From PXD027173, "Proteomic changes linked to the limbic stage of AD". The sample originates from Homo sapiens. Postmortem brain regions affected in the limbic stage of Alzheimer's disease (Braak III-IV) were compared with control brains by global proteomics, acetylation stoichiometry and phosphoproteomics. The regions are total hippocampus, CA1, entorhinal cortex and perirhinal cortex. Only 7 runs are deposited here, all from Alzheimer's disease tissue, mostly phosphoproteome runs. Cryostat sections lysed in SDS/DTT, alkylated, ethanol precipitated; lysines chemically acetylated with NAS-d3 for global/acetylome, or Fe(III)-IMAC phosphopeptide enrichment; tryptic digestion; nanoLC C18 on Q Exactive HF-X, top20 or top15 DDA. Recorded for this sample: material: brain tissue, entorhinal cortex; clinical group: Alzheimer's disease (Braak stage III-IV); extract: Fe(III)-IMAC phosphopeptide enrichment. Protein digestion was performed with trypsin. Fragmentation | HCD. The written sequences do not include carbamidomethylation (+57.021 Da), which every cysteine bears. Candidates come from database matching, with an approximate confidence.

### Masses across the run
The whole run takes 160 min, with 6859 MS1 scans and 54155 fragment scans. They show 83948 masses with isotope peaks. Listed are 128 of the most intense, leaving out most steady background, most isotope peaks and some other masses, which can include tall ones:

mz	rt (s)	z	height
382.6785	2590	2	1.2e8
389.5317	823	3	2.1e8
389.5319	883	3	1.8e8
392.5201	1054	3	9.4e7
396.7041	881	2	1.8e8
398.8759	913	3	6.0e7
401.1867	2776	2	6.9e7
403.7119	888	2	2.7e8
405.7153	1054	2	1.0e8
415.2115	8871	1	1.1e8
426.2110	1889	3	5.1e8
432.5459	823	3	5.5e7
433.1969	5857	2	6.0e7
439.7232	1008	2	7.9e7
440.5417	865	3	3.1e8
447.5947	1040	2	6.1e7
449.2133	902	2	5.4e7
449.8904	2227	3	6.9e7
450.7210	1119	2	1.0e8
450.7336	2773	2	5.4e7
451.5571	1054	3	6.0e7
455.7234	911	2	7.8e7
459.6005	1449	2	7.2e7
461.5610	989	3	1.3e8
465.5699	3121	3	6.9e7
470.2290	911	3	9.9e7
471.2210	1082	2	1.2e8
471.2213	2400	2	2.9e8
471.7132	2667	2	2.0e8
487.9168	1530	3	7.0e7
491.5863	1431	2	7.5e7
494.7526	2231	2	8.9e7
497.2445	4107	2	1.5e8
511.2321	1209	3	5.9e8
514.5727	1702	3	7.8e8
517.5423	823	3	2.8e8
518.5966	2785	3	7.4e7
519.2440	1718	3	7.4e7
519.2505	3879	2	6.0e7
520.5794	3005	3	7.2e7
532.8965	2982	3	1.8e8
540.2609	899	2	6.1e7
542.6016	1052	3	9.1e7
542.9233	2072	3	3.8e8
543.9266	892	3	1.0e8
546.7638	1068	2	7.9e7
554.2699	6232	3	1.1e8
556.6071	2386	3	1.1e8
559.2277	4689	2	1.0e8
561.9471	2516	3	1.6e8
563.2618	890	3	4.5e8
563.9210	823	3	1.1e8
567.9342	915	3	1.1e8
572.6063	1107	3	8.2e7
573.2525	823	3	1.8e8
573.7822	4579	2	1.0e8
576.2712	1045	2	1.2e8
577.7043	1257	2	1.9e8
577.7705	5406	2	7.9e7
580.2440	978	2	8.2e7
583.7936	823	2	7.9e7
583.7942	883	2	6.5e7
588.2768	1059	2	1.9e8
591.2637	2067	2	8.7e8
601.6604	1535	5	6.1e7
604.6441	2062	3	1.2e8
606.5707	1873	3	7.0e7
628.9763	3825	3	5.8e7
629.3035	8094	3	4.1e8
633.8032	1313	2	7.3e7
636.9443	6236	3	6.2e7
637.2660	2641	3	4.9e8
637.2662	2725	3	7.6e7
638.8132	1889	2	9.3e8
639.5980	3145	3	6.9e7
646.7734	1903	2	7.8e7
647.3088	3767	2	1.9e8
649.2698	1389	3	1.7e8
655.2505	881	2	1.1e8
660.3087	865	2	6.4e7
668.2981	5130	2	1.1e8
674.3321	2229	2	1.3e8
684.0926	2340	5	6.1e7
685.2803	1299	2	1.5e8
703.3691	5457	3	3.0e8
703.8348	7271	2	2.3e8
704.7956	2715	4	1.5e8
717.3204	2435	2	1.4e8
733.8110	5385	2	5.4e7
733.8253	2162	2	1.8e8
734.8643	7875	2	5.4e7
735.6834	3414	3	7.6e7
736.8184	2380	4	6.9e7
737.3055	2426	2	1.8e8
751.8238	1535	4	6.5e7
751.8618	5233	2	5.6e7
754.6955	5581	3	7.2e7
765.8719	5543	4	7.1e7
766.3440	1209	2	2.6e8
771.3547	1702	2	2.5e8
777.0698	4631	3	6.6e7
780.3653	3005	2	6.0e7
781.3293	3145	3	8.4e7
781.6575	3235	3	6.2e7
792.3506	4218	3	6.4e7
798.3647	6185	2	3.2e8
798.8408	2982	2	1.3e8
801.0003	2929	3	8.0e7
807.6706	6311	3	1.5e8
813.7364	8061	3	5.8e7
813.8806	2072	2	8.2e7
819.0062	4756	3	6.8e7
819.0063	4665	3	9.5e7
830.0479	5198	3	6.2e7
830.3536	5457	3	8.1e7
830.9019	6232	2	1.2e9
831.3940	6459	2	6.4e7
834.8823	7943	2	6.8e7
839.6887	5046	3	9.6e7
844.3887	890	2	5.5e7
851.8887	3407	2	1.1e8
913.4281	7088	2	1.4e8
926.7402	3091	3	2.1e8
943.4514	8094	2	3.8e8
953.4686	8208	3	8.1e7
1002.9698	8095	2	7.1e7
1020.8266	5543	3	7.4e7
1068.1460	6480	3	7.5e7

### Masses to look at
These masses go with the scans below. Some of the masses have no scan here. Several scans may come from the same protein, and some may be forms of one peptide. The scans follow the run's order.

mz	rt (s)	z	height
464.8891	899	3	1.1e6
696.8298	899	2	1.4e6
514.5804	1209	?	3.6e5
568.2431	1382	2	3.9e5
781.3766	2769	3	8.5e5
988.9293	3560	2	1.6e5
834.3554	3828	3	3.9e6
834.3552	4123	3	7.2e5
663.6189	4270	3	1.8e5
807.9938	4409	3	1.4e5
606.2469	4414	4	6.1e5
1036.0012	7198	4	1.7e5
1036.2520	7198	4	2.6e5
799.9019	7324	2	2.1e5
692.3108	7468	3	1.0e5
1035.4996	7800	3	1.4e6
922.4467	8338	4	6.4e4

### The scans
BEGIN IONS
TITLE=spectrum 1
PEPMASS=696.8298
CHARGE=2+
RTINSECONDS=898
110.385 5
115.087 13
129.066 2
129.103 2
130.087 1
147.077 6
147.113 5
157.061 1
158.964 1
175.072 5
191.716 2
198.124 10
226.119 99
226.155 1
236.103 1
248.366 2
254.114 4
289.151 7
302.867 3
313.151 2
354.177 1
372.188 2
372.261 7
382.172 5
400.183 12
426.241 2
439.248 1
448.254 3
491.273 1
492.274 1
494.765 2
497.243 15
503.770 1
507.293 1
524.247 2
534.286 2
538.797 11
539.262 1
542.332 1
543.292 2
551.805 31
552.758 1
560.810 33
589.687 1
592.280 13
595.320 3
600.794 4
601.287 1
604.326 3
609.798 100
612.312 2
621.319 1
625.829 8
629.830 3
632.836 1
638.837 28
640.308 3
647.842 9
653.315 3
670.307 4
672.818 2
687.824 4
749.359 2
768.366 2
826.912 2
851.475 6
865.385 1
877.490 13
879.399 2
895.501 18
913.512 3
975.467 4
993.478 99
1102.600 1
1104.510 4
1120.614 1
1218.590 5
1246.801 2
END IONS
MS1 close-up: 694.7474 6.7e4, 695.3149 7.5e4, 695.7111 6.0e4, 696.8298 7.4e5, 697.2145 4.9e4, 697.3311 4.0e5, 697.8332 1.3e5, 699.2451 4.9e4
Sequences that fit: {"SSPQPQQTS[Phospho]PKK": "confident, 98%"}
Fragment matches: 129.10 [y1-H2O]; 130.09 [y1-NH3]; 147.08 [a2]; 147.11 [y1]; 157.06 [b2-H2O]; 175.07 [b2]; 198.12 [PQ-CO internal]; 226.12 [PQ internal]; 226.16 [PK internal]; 254.11 [b3-H2O]; 313.15 [SPQ internal]; 354.18 [QPQ internal]; 372.19 [a4]; 372.26 [y3]; 382.17 [b4-H2O]; 400.18 [b4]; 448.25 [y8-H3PO4++]; 539.26 [y4]; 542.33 [y5-H3PO4]; 552.76 [y9-NH3++]; 560.81 [y10-H3PO4++]; 600.79 [y10-H2O++]; 601.29 [y10-NH3++]; 604.33 [y11-H3PO4++]; 609.80 [y10++]; 640.31 [y5]; 647.84 [parent-H3PO4++]; 653.32 [y11++]; 687.82 [parent-H2O++]; 768.37 [y6]; 879.40 [y7-NH3]; 895.50 [y8-H3PO4]; 975.47 [y8-H2O]; 993.48 [y8]; 1104.51 [y9-NH3]; 1120.61 [y10-H3PO4]; 1218.59 [y10]

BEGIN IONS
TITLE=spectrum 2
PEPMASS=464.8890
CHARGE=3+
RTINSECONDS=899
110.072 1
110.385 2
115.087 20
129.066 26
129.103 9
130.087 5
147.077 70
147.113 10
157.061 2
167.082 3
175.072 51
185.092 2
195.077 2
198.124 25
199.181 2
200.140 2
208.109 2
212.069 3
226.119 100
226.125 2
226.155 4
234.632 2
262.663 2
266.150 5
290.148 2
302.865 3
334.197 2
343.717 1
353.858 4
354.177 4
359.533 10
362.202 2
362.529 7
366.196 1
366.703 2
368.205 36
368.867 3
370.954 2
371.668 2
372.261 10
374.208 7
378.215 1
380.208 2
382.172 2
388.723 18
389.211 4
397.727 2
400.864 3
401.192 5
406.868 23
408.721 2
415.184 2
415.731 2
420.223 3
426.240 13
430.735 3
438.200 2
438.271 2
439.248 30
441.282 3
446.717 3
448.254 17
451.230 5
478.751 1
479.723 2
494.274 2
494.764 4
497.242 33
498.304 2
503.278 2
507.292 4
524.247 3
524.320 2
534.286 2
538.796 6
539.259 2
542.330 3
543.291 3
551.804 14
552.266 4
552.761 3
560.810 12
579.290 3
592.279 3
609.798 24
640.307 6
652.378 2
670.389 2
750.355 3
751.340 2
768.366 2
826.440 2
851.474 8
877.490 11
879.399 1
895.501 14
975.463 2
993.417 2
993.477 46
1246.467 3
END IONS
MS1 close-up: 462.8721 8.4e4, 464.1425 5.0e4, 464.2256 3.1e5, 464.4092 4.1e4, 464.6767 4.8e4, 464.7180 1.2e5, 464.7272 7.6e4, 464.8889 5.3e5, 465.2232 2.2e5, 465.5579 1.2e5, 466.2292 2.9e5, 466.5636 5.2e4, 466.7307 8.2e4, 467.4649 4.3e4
Same neutral mass as scan 1, in a different charge state and at about the same time. Recurring here: scan 1's b2, y1, y3, y4, y5, y6, y8 and y10++.
Sequences that fit: {"SSPQPQQTS[Phospho]PKK": "confident, 99%"}
Fragment matches: 129.10 [y1-H2O]; 130.09 [y1-NH3]; 147.08 [a2]; 147.11 [y1]; 157.06 [b2-H2O]; 175.07 [b2]; 354.18 [QPQ internal]; 372.26 [y3]; 382.17 [b4-H2O]; 406.87 [y10+++]; 441.28 [y4-H3PO4]; 448.25 [y8-H3PO4++]; 451.23 [PQPQ internal]; 539.26 [y4]; 542.33 [y5-H3PO4]; 552.27 [y9-H2O++]; 552.76 [y9-NH3++]; 560.81 [y10-H3PO4++]; 579.29 [PQPQQ internal]; 609.80 [y10++]; 640.31 [y5]; 670.39 [y6-H3PO4]; 750.36 [y6-H2O]; 751.34 [y6-NH3]; 768.37 [y6]; 879.40 [y7-NH3]; 895.50 [y8-H3PO4]; 975.46 [y8-H2O]; 993.48 [y8]

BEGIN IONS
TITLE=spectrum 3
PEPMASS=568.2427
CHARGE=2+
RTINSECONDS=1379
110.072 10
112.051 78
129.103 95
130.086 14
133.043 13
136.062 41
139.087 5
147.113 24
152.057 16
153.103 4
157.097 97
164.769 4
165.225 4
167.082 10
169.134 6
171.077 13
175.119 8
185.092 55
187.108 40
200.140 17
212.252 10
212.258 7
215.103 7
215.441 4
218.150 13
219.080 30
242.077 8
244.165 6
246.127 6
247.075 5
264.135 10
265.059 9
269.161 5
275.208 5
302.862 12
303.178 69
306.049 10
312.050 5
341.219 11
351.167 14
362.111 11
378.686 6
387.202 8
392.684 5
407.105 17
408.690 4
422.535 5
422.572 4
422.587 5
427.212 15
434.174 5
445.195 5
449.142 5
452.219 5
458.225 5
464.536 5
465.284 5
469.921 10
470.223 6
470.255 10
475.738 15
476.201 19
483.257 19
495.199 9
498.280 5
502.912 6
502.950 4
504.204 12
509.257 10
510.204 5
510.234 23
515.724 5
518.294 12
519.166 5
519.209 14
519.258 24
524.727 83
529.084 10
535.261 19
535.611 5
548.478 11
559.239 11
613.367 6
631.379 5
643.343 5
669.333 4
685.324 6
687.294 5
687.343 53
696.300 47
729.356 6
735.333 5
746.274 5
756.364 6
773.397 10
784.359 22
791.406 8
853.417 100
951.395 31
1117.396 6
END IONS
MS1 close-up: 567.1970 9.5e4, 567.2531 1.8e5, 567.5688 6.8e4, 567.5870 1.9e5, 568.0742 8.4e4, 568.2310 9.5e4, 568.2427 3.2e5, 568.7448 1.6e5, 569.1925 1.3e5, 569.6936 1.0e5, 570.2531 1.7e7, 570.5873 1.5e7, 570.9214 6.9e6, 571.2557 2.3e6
Sequences that fit: {"SPPS[Phospho]PATDQR": "confident, 99%"}
Fragment matches: 157.10 [a2]; 167.08 [b2-H2O]; 175.12 [y1]; 185.09 [b2]; 264.14 [b3-H2O]; 265.06 [PS[Phospho] internal]; 303.18 [y2]; 351.17 [b4-H3PO4]; 362.11 [PPS[Phospho] internal]; 378.69 [y7-H3PO4++]; 427.21 [y8-H3PO4++]; 449.14 [b4]; 475.74 [y9-H3PO4++]; 476.20 [y8++]; 515.72 [y9-H2O++]; 519.26 [y4]; 524.73 [y9++]; 559.24 [parent-H2O++]; 669.33 [y6-H2O]; 687.34 [y6]; 735.33 [b8-H3PO4]; 756.36 [y7-H3PO4]; 853.42 [y8-H3PO4]; 951.40 [y8]

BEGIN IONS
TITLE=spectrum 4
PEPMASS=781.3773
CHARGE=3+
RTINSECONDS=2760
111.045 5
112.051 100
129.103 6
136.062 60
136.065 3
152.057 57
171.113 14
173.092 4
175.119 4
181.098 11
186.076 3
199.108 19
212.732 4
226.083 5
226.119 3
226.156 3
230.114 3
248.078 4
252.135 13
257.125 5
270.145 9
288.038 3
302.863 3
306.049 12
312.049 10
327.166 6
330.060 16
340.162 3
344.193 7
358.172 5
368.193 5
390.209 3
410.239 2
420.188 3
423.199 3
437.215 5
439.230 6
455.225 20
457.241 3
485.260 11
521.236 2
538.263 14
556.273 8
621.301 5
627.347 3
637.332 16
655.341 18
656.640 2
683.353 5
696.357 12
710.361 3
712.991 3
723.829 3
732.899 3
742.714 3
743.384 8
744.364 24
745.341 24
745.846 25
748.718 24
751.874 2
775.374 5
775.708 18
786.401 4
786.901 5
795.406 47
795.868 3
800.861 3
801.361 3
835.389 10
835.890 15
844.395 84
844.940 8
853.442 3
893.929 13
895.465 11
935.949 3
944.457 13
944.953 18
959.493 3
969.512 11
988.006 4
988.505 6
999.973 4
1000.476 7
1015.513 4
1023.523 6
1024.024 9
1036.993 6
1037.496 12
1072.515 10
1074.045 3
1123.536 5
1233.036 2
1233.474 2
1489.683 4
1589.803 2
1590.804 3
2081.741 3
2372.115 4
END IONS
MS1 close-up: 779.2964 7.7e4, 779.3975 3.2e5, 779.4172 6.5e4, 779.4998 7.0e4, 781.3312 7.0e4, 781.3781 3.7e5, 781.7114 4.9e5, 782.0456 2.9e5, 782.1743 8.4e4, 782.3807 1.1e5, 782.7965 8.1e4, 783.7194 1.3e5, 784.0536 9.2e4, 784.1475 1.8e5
Sequences that fit: {"PTAGQTVPTPQQS[Phospho]PKPQEQSR": "confident, 99%"}
Fragment matches: 171.11 [a2]; 173.09 [TA internal]; 175.12 [y1]; 181.10 [b2-H2O]; 199.11 [b2]; 226.12 [PQ internal]; 226.16 [PK internal]; 230.11 [QT internal]; 252.14 [b3-H2O]; 257.13 [QQ internal]; 270.15 [b3]; 327.17 [b4]; 358.17 [TAGQ internal]; 390.21 [y3]; 437.22 [b5-H2O]; 455.23 [b5]; 485.26 [y8++]; 538.26 [b6-H2O]; 556.27 [b6]; 627.35 [a7]; 637.33 [b7-H2O]; 655.34 [b7]; 696.36 [y12-H3PO4++]; 744.36 [y6]; 745.34 [y12++]; 745.85 [y12++ isotope]; 748.72 [parent-H3PO4+++]; 775.37 [parent-H2O+++]; 775.71 [parent-NH3+++]; 795.41 [y14-H3PO4++]; 795.87 [y13++]; 835.39 [y14-H2O++]; 835.89 [y14-H2O++ isotope]; 844.40 [y14++]; 844.94 [y15-H3PO4++]; 853.44 [b9]; 893.93 [y15++]; 895.47 [y16-H3PO4++]; 944.46 [y16++]; 944.95 [y16++ isotope]; 959.49 [y17-H3PO4++]; 969.51 [y8]; 988.01 [y18-H3PO4++]; 988.51 [y18-H3PO4++ isotope]; 999.97 [y17-NH3++]; 1000.48 [y17-NH3++ isotope]; 1023.52 [y19-H3PO4++]; 1024.02 [y19-H3PO4++ isotope]; 1036.99 [y18++]; 1037.50 [y18++ isotope]; 1072.52 [y19++]; 1074.05 [y20-H3PO4++]; 1489.68 [y12]; 1589.80 [y14-H3PO4]; 1590.80 [y14-H3PO4 isotope]

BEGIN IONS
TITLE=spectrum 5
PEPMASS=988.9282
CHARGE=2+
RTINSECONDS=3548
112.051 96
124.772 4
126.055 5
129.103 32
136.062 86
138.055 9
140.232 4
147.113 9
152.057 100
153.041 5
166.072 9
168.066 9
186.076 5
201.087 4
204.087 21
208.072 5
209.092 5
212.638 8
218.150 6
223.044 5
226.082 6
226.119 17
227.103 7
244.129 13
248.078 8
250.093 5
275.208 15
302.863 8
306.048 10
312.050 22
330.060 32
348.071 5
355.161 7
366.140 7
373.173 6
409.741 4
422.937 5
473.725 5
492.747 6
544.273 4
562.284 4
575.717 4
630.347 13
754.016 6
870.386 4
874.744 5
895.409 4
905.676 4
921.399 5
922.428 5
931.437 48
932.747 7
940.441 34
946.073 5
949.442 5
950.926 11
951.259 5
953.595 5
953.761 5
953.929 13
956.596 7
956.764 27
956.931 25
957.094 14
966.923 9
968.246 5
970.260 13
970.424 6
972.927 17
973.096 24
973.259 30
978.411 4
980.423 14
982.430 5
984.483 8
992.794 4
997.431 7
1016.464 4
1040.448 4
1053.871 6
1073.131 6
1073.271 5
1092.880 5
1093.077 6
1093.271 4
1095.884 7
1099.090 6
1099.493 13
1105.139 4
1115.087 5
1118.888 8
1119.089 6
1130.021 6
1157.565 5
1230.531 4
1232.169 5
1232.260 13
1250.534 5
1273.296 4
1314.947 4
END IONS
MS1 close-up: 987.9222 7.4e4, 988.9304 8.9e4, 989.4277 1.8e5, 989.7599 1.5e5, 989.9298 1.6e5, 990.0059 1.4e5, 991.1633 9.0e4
Sequences that fit: {"KDSFSQESS[Phospho]PSSPSDLAK": "doubtful, 35%", "KDSFSQES[Phospho]SPSSPSDLAK": "doubtful, 20%", "KDSFSQESSPSS[Phospho]PSDLAK": "doubtful, 10%", "KDSFSQESSPS[Phospho]SPSDLAK": "doubtful, 10%"}
Fragment matches (top candidate): 129.10 [y1-H2O]; 147.11 [y1]; 218.15 [y2]; 226.12 [b2-H2O]; 227.10 [b2-NH3]; 244.13 [b2]; 630.35 [y6]; 978.41 [b9-H3PO4]; 980.42 [parent-NH3++]

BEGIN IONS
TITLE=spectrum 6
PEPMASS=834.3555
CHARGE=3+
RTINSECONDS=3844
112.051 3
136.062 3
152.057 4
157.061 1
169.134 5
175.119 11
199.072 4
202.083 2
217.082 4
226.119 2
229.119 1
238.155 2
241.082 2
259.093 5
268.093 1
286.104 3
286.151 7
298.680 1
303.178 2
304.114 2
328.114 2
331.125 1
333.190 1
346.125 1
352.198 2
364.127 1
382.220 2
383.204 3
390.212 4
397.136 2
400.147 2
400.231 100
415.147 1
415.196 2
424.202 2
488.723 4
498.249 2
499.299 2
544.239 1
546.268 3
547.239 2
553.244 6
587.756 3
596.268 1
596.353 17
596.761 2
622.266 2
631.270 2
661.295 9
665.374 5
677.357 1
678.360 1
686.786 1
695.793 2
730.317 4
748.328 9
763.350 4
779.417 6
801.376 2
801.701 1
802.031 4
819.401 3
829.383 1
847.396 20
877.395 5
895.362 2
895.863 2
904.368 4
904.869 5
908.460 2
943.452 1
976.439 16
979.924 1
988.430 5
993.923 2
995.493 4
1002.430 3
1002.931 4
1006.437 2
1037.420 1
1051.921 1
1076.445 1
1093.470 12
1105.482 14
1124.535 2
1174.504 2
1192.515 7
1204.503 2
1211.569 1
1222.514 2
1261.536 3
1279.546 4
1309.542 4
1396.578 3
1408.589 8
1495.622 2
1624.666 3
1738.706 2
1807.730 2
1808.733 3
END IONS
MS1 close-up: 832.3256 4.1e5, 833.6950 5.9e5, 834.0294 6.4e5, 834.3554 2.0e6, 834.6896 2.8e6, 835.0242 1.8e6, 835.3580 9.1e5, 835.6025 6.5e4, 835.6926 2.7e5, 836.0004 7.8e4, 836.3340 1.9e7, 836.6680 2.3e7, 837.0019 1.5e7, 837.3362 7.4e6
Sequences that fit: {"REPYDSVEESSESENS[Phospho]PVPQR": "confident, 99%"}
Fragment matches: 175.12 [y1]; 199.07 [ES-H2O internal]; 217.08 [ES internal]; 226.12 [PQ internal]; 229.12 [VE internal]; 241.08 [EE-H2O internal]; 259.09 [EE internal]; 286.10 [ESS-H2O internal]; 286.15 [b2]; 298.68 [y5++]; 303.18 [y2]; 304.11 [ESS internal]; 328.11 [EES-H2O internal]; 331.13 [SEN internal]; 333.19 [y6-H3PO4++]; 346.13 [EES internal]; 364.13 [S[Phospho]PV internal]; 382.22 [y3-H2O]; 383.20 [b3]; 390.21 [y7-H3PO4++]; 400.23 [y3]; 415.20 [b7-H2O++]; 424.20 [b7++]; 488.72 [b8++]; 498.25 [y9-H3PO4++]; 499.30 [y4]; 544.24 [b9-H2O++]; 546.27 [b4]; 547.24 [y9++]; 553.24 [b9++]; 587.76 [b10-H2O++]; 596.35 [y5]; 596.76 [b10++]; 631.27 [b11-H2O++]; 661.30 [b5]; 665.37 [y6-H3PO4]; 695.79 [b12-H2O++]; 730.32 [b6-H2O]; 748.33 [b6]; 763.35 [y6]; 779.42 [y7-H3PO4]; 801.70 [parent-H3PO4+++]; 819.40 [a7]; 829.38 [b7-H2O]; 847.40 [b7]; 877.40 [y7]; 904.37 [b16-H3PO4++]; 904.87 [b16-H3PO4++ isotope]; 908.46 [y8-H3PO4]; 976.44 [b8]; 988.43 [y8-H2O]; 995.49 [y9-H3PO4]; 1002.43 [b18-H3PO4++]; 1002.93 [b18-H3PO4++ isotope]; 1006.44 [y8]; 1076.45 [y9-NH3]; 1093.47 [y9]; 1105.48 [b9]; 1124.54 [y10-H3PO4]; 1174.50 [b10-H2O]; 1192.52 [b10]; 1204.50 [y10-H2O]; 1211.57 [y11-H3PO4]; 1222.51 [y10]; 1261.54 [b11-H2O]; 1279.55 [b11]; 1309.54 [y11]; 1396.58 [y12]; 1408.59 [b12]; 1495.62 [b13]; 1624.67 [b14]; 1738.71 [b15]; 1807.73 [b16-H3PO4]; 1808.73 [b16-H3PO4 isotope]

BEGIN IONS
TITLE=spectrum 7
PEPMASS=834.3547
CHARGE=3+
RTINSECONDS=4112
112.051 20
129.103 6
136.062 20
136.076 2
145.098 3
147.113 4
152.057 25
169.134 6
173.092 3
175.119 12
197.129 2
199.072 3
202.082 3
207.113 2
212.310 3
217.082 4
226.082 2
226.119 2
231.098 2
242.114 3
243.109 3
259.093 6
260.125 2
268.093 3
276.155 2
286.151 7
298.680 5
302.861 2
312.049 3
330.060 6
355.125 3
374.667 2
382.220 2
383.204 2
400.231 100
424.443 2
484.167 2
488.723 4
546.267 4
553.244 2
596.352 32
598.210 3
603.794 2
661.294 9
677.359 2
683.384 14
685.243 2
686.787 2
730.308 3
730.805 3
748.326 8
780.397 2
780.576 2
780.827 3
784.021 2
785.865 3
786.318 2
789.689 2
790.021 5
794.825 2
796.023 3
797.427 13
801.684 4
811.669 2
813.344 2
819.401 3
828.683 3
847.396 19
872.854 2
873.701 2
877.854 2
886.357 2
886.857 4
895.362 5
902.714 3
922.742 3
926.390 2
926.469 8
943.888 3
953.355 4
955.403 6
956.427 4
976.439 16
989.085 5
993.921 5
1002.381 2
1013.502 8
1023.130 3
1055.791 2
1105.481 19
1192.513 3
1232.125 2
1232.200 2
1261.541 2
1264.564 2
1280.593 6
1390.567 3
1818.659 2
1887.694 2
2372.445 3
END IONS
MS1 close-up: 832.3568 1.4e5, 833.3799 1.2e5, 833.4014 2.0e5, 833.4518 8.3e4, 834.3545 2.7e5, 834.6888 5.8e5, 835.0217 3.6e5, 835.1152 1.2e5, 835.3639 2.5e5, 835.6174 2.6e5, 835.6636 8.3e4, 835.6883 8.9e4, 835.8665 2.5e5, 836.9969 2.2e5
Same precursor as scan 6, but 4 min later. A modification may sit on another residue here, which would move the fragments between the two sites. Shared peaks include that scan's b8++, b9, b9++, b10, y1, y3, y5 and y5++.
Sequences that fit: {"REPYDSVEESS[Phospho]ESENSPVPQR": "fairly confident, 95%"}
Fragment matches: 136.08 [imm Y]; 169.13 [PV-CO internal]; 175.12 [y1]; 197.13 [PV internal]; 199.07 [ES-H2O internal]; 202.08 [NS internal]; 217.08 [ES internal]; 226.12 [PQ internal]; 231.10 [EE-CO internal]; 259.09 [EE internal]; 286.15 [b2]; 298.68 [y5++]; 374.67 [b6++]; 382.22 [y3-H2O]; 383.20 [b3]; 400.23 [y3]; 488.72 [b8++]; 546.27 [b4]; 553.24 [b9++]; 596.35 [y5]; 661.29 [b5]; 683.38 [y6]; 748.33 [b6]; 780.40 [y7-NH3]; 797.43 [y7]; 819.40 [a7]; 828.68 [parent-NH3+++]; 847.40 [b7]; 926.47 [y8]; 953.36 [b16++]; 976.44 [b8]; 1013.50 [y9]; 1105.48 [b9]; 1192.51 [b10]; 1261.54 [b11-H3PO4]; 1390.57 [b12-H3PO4]; 1818.66 [b15]; 1887.69 [b16-H2O]

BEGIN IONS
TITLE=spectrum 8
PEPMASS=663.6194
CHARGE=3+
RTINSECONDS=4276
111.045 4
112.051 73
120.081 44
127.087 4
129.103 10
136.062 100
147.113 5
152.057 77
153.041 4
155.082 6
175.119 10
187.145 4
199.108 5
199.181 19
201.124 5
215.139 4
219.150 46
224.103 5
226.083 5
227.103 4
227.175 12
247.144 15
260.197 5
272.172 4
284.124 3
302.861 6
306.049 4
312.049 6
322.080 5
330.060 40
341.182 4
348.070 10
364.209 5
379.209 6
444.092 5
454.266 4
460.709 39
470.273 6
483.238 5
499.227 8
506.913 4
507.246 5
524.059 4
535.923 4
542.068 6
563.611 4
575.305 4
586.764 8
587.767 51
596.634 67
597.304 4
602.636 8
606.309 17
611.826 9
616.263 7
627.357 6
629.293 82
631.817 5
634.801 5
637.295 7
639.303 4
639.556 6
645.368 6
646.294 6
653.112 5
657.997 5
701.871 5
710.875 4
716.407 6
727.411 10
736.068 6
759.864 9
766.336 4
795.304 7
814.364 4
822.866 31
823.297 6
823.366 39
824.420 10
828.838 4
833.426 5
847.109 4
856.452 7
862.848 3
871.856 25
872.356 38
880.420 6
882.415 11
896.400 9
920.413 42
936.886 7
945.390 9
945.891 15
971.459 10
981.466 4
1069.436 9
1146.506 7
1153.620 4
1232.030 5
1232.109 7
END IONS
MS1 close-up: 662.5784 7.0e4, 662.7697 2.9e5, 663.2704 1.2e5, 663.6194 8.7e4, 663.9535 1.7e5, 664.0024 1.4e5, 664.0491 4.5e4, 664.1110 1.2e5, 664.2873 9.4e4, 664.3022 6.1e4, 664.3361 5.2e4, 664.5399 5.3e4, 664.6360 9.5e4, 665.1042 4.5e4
Sequences that fit: {"VFSGRES[Phospho]PEPGEEEFGR": "fairly confident, 95%"}
Fragment matches: 120.08 [imm F]; 175.12 [y1]; 219.15 [a2]; 247.14 [b2]; 284.12 [EPG internal]; 379.21 [y3]; 460.71 [y8++]; 637.30 [y5]; 766.34 [y6]; 822.87 [y15-H3PO4++]; 823.37 [y7]; 862.85 [y15-H2O++]; 871.86 [y15++]; 872.36 [y15++ isotope]; 896.40 [y16-H3PO4++]; 920.41 [y8]; 936.89 [y16-NH3++]; 945.39 [y16++]; 945.89 [y16++ isotope]; 971.46 [b9-H3PO4]; 1069.44 [b9]; 1146.51 [y10]

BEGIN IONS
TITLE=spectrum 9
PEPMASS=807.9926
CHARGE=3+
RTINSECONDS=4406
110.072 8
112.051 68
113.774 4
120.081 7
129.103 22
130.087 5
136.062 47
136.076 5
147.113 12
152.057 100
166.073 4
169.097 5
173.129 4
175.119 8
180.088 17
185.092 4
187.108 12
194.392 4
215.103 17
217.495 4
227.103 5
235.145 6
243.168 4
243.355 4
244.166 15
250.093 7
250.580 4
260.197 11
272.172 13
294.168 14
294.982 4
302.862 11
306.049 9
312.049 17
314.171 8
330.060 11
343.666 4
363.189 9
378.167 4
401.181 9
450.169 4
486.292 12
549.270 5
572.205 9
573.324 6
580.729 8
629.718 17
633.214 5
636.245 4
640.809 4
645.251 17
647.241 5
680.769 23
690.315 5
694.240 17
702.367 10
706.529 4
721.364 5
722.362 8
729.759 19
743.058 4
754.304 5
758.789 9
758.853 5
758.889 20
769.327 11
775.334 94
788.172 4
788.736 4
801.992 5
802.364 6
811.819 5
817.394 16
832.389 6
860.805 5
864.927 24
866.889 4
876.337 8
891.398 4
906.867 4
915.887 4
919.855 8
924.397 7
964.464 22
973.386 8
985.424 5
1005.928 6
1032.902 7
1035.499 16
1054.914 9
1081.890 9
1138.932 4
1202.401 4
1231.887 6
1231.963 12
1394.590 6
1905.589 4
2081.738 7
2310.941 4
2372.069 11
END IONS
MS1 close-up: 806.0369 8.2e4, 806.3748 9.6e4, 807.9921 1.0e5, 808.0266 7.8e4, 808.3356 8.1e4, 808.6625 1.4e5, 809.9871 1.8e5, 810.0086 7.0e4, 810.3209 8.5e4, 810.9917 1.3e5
Sequences that fit: {"RHS[Phospho]WHDEDDEAFDESPELK": "confident, 99%"}
Fragment matches: 110.07 [imm H]; 120.08 [imm F]; 129.10 [y1-H2O]; 130.09 [y1-NH3]; 147.11 [y1]; 243.17 [y2-NH3]; 260.20 [y2]; 294.17 [b2]; 343.67 [b5-H3PO4++]; 363.19 [b3-H3PO4]; 401.18 [b6-H3PO4++]; 450.17 [b6++]; 486.29 [y4]; 549.27 [b4-H3PO4]; 572.21 [b8++]; 573.32 [y5]; 580.73 [b9-H3PO4++]; 629.72 [b9++]; 645.25 [b10-H3PO4++]; 647.24 [b4]; 680.77 [b11-H3PO4++]; 694.24 [b10++]; 702.37 [y6]; 729.76 [b11++]; 754.30 [b12-H3PO4++]; 775.33 [parent-H3PO4+++]; 801.99 [parent-H2O+++]; 811.82 [b13-H3PO4++]; 817.39 [y7]; 860.81 [b13++]; 876.34 [b14-H3PO4++]; 919.86 [b15-H3PO4++]; 964.46 [y8]; 1032.90 [b17-H3PO4++]; 1035.50 [y9]; 1081.89 [b17++]; 1394.59 [y12]

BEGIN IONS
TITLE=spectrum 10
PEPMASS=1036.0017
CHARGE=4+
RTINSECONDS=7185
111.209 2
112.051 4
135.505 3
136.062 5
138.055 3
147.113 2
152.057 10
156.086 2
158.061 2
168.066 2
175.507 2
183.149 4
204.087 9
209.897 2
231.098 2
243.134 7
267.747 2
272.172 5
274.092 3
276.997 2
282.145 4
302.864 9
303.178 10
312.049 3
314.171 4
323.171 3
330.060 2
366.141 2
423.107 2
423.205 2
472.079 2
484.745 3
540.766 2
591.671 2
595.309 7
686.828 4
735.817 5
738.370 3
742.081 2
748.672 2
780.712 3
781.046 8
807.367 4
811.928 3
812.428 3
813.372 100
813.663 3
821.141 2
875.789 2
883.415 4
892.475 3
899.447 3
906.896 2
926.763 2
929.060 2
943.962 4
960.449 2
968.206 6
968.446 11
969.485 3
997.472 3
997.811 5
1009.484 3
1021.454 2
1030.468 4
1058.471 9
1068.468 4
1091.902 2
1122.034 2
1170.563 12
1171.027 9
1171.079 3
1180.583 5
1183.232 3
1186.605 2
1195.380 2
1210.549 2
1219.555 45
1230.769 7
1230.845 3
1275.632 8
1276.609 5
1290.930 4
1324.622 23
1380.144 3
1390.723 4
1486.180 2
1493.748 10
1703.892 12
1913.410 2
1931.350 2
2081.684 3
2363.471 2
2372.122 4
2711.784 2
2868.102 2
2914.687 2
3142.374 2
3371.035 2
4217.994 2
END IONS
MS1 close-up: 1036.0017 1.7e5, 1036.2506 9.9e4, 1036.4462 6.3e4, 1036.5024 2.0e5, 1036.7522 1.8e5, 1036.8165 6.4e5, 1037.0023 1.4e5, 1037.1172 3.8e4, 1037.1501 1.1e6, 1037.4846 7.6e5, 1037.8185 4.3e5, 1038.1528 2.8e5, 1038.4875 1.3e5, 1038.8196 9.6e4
Sequences that fit: {"LEAPPSPSLGSGLGTEPLPPQPTEPSSPERS[Phospho]PPSPATDQR": "tentative, 40%", "LEAPPSPSLGSGLGTEPLPPQPTEPSS[Phospho]PERSPPSPATDQR": "doubtful, 25%", "LEAPPSPSLGSGLGTEPLPPQPTEPSSPERSPPS[Phospho]PATDQR": "doubtful, 10%", "LEAPPSPSLGSGLGTEPLPPQPT[Phospho]EPSSPERSPPSPATDQR": "doubtful, 10%"}
Fragment matches (top candidate): 231.10 [TE internal]; 243.13 [b2]; 282.15 [PPS internal]; 303.18 [y2]; 314.17 [b3]; 323.17 [PPQ internal]; 484.75 [y9++]; 595.31 [b6]; 748.67 [y20+++]; 813.37 [y22+++]; 883.42 [y24+++]; 892.48 [b9]; 1009.48 [y19-H3PO4++]; 1058.47 [y19++]; 1122.03 [y21-H3PO4++]; 1170.56 [y22-H3PO4++]; 1171.03 [y21++]; 1210.55 [y22-H2O++]; 1219.56 [y22++]; 1275.63 [y24-H3PO4++]; 1276.61 [y37+++]; 1324.62 [y24++]; 1380.14 [y25-H2O++]; 1493.75 [b16]; 1703.89 [b18]

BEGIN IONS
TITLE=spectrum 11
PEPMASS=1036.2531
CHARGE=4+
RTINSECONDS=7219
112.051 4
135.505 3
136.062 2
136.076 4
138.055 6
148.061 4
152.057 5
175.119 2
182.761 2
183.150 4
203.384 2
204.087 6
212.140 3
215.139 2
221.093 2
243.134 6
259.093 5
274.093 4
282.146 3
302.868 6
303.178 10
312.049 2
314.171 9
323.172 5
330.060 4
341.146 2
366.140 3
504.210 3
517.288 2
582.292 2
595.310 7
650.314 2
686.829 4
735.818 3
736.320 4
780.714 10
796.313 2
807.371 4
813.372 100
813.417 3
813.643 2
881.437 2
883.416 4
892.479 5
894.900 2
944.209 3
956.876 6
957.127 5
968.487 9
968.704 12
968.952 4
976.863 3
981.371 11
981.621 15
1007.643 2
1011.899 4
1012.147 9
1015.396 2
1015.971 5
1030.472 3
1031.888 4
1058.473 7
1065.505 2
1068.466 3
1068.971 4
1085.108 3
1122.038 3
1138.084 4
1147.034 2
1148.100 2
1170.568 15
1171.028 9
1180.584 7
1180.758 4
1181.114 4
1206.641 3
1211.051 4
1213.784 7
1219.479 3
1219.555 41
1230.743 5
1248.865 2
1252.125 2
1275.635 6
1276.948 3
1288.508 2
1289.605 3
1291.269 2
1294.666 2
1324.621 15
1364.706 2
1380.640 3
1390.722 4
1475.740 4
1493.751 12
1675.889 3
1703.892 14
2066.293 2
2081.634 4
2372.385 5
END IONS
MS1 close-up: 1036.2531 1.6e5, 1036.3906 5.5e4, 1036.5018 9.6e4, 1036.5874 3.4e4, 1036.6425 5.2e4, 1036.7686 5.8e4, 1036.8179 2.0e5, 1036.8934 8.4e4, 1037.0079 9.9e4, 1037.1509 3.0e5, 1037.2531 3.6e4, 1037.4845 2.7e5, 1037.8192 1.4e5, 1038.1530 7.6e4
Sequences that fit: {"LEAPPSPSLGSGLGTEPLPPQPTEPSSPERS[Phospho]PPSPATDQR via the M+1 peak": "tentative, 50%", "LEAPPSPSLGSGLGTEPLPPQPTEPSS[Phospho]PERSPPSPATDQR via the M+1 peak": "doubtful, 25%", "LEAPPSPSLGSGLGTEPLPPQPTEPS[Phospho]SPERSPPSPATDQR via the M+1 peak": "doubtful, 5%", "LEAPPSPSLGSGLGTEPLPPQPTEPSSPERSPPS[Phospho]PATDQR via the M+1 peak": "doubtful, 5%"}
Fragment matches (top candidate): 175.12 [y1]; 215.14 [a2]; 243.13 [b2]; 282.15 [PPS internal]; 303.18 [y2]; 314.17 [b3]; 323.17 [PPQ internal]; 595.31 [b6]; 650.31 [PPQPTE internal]; 813.37 [y22+++]; 883.42 [y24+++]; 892.48 [b9]; 894.90 [y16++]; 968.49 [y9]; 1058.47 [y19++]; 1122.04 [y21-H3PO4++]; 1170.57 [y22-H3PO4++]; 1171.03 [y21++]; 1206.64 [b13]; 1211.05 [y22-NH3++]; 1219.56 [y22++]; 1275.64 [y24-H3PO4++]; 1324.62 [y24++]; 1364.71 [b15]; 1380.64 [y25-NH3++]; 1475.74 [b16-H2O]; 1493.75 [b16]; 1675.89 [a18]; 1703.89 [b18]

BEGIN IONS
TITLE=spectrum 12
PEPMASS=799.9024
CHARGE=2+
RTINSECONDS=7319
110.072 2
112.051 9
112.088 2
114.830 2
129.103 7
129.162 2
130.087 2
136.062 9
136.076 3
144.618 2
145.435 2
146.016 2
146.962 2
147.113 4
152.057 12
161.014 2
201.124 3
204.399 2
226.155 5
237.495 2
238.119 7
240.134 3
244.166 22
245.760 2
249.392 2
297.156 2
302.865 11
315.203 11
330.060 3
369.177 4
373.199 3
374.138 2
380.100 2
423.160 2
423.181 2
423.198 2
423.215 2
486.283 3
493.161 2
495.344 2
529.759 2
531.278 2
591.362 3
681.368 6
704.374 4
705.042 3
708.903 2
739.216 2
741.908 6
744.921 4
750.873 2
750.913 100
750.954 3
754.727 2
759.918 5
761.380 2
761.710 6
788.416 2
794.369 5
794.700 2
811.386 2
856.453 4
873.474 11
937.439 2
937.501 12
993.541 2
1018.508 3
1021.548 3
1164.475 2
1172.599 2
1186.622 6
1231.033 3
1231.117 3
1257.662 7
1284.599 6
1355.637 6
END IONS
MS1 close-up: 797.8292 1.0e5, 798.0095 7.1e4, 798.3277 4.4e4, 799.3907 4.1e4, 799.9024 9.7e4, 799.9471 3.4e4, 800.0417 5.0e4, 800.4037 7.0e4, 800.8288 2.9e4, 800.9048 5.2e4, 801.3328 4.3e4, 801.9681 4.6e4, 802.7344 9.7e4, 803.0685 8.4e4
Sequences that fit: {"RFS[Phospho]LNLGSITDAPK": "confident, 99%"}
Fragment matches: 112.09 [imm R-NH3]; 129.10 [y1-H2O]; 130.09 [y1-NH3]; 147.11 [y1]; 201.12 [SI internal]; 226.16 [y2-H2O]; 244.17 [y2]; 315.20 [y3]; 373.20 [b3-H3PO4]; 486.28 [b4-H3PO4]; 531.28 [y5]; 750.91 [parent-H3PO4++]; 788.42 [y8]; 811.39 [b6]; 1186.62 [b11-H3PO4]; 1257.66 [b12-H3PO4]; 1284.60 [b11]; 1355.64 [b12]

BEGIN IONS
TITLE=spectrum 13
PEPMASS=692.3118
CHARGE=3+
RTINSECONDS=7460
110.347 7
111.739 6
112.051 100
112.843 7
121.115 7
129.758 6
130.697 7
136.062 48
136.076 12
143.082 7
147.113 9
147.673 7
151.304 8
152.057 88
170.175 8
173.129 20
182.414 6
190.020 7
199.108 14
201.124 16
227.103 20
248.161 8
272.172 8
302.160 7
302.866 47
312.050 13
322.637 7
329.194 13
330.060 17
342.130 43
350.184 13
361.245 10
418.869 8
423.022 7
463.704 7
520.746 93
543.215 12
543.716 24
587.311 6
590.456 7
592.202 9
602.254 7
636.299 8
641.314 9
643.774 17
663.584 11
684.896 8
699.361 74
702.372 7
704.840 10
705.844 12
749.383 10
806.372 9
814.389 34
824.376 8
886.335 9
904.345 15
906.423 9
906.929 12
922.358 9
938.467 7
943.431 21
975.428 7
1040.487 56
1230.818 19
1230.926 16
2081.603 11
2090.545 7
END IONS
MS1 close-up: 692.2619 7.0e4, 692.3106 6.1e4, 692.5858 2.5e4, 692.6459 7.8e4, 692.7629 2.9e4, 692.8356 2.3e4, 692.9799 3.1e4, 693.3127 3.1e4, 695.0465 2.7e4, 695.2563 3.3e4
Sequences that fit: {"TSPS[Phospho]PDSLGLPEDPCLGPR": "tentative, 40%", "TS[Phospho]PSPDSLGLPEDPCLGPR": "doubtful, 35%", "TSPSPDS[Phospho]LGLPEDPCLGPR": "doubtful, 15%", "T[Phospho]SPSPDSLGLPEDPCLGPR": "doubtful, 5%"}
Fragment matches (top candidate): 272.17 [y2]; 329.19 [y3]; 342.13 [PED internal]; 350.18 [y6++]; 463.70 [y8-NH3++]; 520.75 [y9++]; 699.36 [y6]; 814.39 [y7]; 824.38 [b9-H3PO4]; 904.35 [b9-H2O]; 922.36 [b9]; 943.43 [y8]; 1040.49 [y9]

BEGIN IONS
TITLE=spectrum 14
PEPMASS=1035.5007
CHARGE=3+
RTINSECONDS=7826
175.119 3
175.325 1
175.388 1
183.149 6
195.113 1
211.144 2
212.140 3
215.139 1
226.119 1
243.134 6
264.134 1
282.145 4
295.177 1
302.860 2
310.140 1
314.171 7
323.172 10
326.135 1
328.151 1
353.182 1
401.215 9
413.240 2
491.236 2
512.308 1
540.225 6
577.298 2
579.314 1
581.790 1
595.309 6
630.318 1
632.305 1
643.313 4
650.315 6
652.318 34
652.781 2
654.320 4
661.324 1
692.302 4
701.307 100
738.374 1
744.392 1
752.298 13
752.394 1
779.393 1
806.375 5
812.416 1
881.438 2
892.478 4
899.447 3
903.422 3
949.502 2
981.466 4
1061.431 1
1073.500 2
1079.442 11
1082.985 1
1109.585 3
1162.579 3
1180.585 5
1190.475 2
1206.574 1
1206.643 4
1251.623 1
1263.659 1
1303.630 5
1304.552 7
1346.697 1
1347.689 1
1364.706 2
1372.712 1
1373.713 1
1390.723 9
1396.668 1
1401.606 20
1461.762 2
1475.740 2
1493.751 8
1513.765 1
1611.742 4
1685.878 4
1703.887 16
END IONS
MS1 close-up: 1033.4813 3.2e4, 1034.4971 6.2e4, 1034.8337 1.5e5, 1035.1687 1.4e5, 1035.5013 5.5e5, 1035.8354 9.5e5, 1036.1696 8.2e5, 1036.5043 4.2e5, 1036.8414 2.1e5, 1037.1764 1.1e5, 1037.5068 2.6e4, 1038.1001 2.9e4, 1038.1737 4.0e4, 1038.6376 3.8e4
Sequences that fit: {"LEAPPSPSLGSGLGTEPLPPQPTEPSS[Phospho]PER": "fairly confident, 85%", "LEAPPSPSLGSGLGTEPLPPQPTEPS[Phospho]SPER": "doubtful, 15%"}
Fragment matches (top candidate): 175.12 [y1]; 183.15 [PL-CO internal]; 195.11 [PP internal]; 211.14 [PL internal]; 215.14 [a2]; 226.12 [PQ internal]; 243.13 [b2]; 264.13 [PPS-H2O internal]; 282.15 [PPS internal]; 310.14 [TEP-H2O internal]; 314.17 [b3]; 323.17 [PPQ internal]; 328.15 [TEP internal]; 353.18 [APPS internal]; 401.22 [y3]; 491.24 [y9-H3PO4++]; 540.23 [y9++]; 577.30 [b6-H2O]; 579.31 [PPSPSL internal]; 595.31 [b6]; 650.32 [PPQPTE internal]; 652.32 [y12-H3PO4++]; 652.78 [y11++]; 654.32 [y6-H3PO4]; 692.30 [y12-H2O++]; 701.31 [y12++]; 752.30 [y6]; 779.39 [b8]; 806.38 [y14++]; 892.48 [b9]; 949.50 [b10]; 981.47 [y9-H3PO4]; 1061.43 [y9-H2O]; 1079.44 [y9]; 1190.48 [y10-NH3]; 1206.57 [y11-H3PO4]; 1206.64 [b13]; 1263.66 [b14]; 1303.63 [y12-H3PO4]; 1304.55 [y11]; 1346.70 [b15-H2O]; 1347.69 [b15-H2O isotope]; 1364.71 [b15]; 1401.61 [y12]; 1475.74 [b16-H2O]; 1493.75 [b16]; 1513.77 [y14-H3PO4]; 1611.74 [y14]; 1685.88 [b18-H2O]; 1703.89 [b18]

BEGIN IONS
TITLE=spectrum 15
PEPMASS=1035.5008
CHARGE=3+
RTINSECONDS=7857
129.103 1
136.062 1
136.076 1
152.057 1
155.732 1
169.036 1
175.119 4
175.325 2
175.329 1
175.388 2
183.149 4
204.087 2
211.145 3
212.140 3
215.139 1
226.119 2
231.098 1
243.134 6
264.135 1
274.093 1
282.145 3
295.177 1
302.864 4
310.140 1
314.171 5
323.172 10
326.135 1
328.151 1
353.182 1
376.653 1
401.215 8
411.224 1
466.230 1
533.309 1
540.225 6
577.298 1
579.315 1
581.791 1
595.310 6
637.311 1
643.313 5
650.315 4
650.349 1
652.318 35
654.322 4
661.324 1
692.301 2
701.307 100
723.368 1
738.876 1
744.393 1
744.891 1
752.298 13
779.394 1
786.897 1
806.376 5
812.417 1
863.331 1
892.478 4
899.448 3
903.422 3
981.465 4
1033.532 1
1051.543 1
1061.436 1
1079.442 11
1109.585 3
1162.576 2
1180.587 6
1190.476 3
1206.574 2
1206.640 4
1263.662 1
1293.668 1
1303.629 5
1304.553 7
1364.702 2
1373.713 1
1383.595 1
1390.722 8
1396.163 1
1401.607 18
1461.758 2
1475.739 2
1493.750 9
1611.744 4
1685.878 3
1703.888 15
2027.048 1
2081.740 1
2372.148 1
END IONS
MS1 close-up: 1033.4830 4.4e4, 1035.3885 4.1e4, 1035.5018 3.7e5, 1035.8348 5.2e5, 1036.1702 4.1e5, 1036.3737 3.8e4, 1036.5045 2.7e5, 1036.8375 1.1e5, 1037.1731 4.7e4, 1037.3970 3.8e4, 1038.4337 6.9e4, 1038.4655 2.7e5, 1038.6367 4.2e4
The same precursor as scan 14. Recurring here: scan 14's y6, y9, y9++, y11, y12, y12++, y14 and y14++.
Sequences that fit: {"LEAPPSPSLGSGLGTEPLPPQPTEPSS[Phospho]PER": "fairly confident, 85%", "LEAPPSPSLGSGLGTEPLPPQPTEPS[Phospho]SPER": "doubtful, 15%"}
Fragment matches (top candidate): 175.12 [y1]; 183.15 [PL-CO internal]; 211.15 [PL internal]; 215.14 [a2]; 226.12 [PQ internal]; 231.10 [TE internal]; 243.13 [b2]; 264.14 [PPS-H2O internal]; 282.15 [PPS internal]; 310.14 [TEP-H2O internal]; 314.17 [b3]; 323.17 [PPQ internal]; 328.15 [TEP internal]; 353.18 [APPS internal]; 376.65 [y6++]; 401.22 [y3]; 411.22 [b4]; 466.23 [PPSPS internal]; 533.31 [PLPPQ internal]; 540.23 [y9++]; 577.30 [b6-H2O]; 579.32 [PPSPSL internal]; 595.31 [b6]; 650.32 [PPQPTE internal]; 652.32 [y12-H3PO4++]; 654.32 [y6-H3PO4]; 692.30 [y12-H2O++]; 701.31 [y12++]; 752.30 [y6]; 779.39 [b8]; 806.38 [y14++]; 863.33 [y7-H2O]; 892.48 [b9]; 981.47 [y9-H3PO4]; 1061.44 [y9-H2O]; 1079.44 [y9]; 1190.48 [y10-NH3]; 1206.57 [y11-H3PO4]; 1206.64 [b13]; 1263.66 [b14]; 1303.63 [y12-H3PO4]; 1304.55 [y11]; 1364.70 [b15]; 1383.60 [y12-H2O]; 1396.16 [y27++]; 1401.61 [y12]; 1475.74 [b16-H2O]; 1493.75 [b16]; 1611.74 [y14]; 1685.88 [b18-H2O]; 1703.89 [b18]

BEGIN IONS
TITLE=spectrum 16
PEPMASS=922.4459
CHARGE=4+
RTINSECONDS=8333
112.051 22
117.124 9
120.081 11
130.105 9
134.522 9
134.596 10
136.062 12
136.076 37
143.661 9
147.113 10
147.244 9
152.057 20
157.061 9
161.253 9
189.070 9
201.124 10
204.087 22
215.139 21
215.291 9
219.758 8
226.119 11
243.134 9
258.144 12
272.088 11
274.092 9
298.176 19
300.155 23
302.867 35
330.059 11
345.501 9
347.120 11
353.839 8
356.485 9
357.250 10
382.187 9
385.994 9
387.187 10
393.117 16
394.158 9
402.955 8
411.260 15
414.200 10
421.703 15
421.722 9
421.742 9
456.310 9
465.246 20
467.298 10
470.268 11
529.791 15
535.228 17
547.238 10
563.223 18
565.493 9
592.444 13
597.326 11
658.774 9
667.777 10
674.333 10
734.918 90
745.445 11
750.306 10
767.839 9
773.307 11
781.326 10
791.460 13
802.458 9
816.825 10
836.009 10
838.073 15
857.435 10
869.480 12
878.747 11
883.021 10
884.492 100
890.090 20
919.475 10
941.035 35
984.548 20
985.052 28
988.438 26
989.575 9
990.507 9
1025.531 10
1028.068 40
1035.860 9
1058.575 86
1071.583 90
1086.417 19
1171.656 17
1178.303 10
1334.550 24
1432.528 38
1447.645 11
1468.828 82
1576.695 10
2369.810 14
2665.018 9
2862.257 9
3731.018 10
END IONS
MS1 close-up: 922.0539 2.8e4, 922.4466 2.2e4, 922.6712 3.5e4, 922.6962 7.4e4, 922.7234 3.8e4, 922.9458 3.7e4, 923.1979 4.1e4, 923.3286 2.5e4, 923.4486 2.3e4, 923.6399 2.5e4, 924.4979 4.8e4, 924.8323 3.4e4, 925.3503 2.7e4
Sequences that fit: {"S[Phospho]PQGLSDTGYSSDGISSSLGEIPSLIPTDEKDILK": "fairly confident, 90%"}
Fragment matches: 136.08 [imm Y]; 147.11 [y1]; 201.12 [LS internal]; 215.14 [EI-CO internal]; 226.12 [PQ internal]; 243.13 [EI internal]; 258.14 [EK internal]; 298.18 [IPS internal]; 300.16 [LGE internal]; 347.12 [SSDG internal]; 387.19 [SLGE internal]; 393.12 [b3]; 411.26 [IPSL internal]; 465.25 [b5-H3PO4]; 529.79 [y9++]; 535.23 [a5]; 563.22 [b5]; 734.92 [y13++]; 745.45 [y6]; 791.46 [y14++]; 884.49 [y16++]; 941.04 [y17++]; 984.55 [y18++]; 985.05 [y18++ isotope]; 988.44 [b10-H3PO4]; 1028.07 [y19++]; 1058.58 [y9]; 1071.58 [y20++]; 1086.42 [b10]; 1171.66 [y10]; 1334.55 [b14-H3PO4]; 1432.53 [b14]; 1447.65 [b15-H3PO4]; 1468.83 [y13]

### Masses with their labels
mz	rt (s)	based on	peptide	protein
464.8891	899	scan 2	SSPQPQQTS[Phospho]PKK	PCLO
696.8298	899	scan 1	SSPQPQQTS[Phospho]PKK	PCLO
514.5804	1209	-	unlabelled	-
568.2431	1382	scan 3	SPPS[Phospho]PATDQR	CARMIL2
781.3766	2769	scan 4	PTAGQTVPTPQQS[Phospho]PKPQEQSR	PCLO
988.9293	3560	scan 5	KDSFSQESS[Phospho]PSSPSDLAK (only a guess)	PCLO, if the peptide is right
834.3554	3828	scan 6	REPYDSVEESSESENS[Phospho]PVPQR	PCLO
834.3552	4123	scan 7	REPYDSVEESS[Phospho]ESENSPVPQR	PCLO
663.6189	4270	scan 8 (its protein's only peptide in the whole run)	VFSGRES[Phospho]PEPGEEEFGR	MOAP1 (rests on one peptide)
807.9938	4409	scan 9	RHS[Phospho]WHDEDDEAFDESPELK	PCLO
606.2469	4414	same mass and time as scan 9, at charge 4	RHS[Phospho]WHDEDDEAFDESPELK	PCLO
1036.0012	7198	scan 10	LEAPPSPSLGSGLGTEPLPPQPTEPSSPERS[Phospho]PPSPATDQR (only a guess)	CARMIL2, if the peptide is right
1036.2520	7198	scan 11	LEAPPSPSLGSGLGTEPLPPQPTEPSSPERS[Phospho]PPSPATDQR via the M+1 peak (site uncertain)	CARMIL2
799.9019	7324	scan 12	RFS[Phospho]LNLGSITDAPK	PCLO
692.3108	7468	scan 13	TSPS[Phospho]PDSLGLPEDPCLGPR (site uncertain)	CARMIL2
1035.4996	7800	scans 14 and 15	LEAPPSPSLGSGLGTEPLPPQPTEPSS[Phospho]PER (site uncertain)	CARMIL2
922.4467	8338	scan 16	S[Phospho]PQGLSDTGYSSDGISSSLGEIPSLIPTDEKDILK	PCLO

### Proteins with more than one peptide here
- Scans 1, 2, 4, 6, 7, 9, 12 and 16: 6 peptides of Protein piccolo (PCLO, Q9Y6V0). These scans cover residues 675-686, 883-917, 1356-1390, 1507-1527 and 1626-1644 of its 5142 residues. Scan 5 may belong here too.
- Scans 3, 11, 13, 14 and 15: 4 peptides of Capping protein, Arp2/3 and myosin-I linker protein 2 (CARMIL2, Q6F5E8). These scans cover residues 1325-1343 and 1390-1429 of its 1435 residues. Scan 10 may belong here too.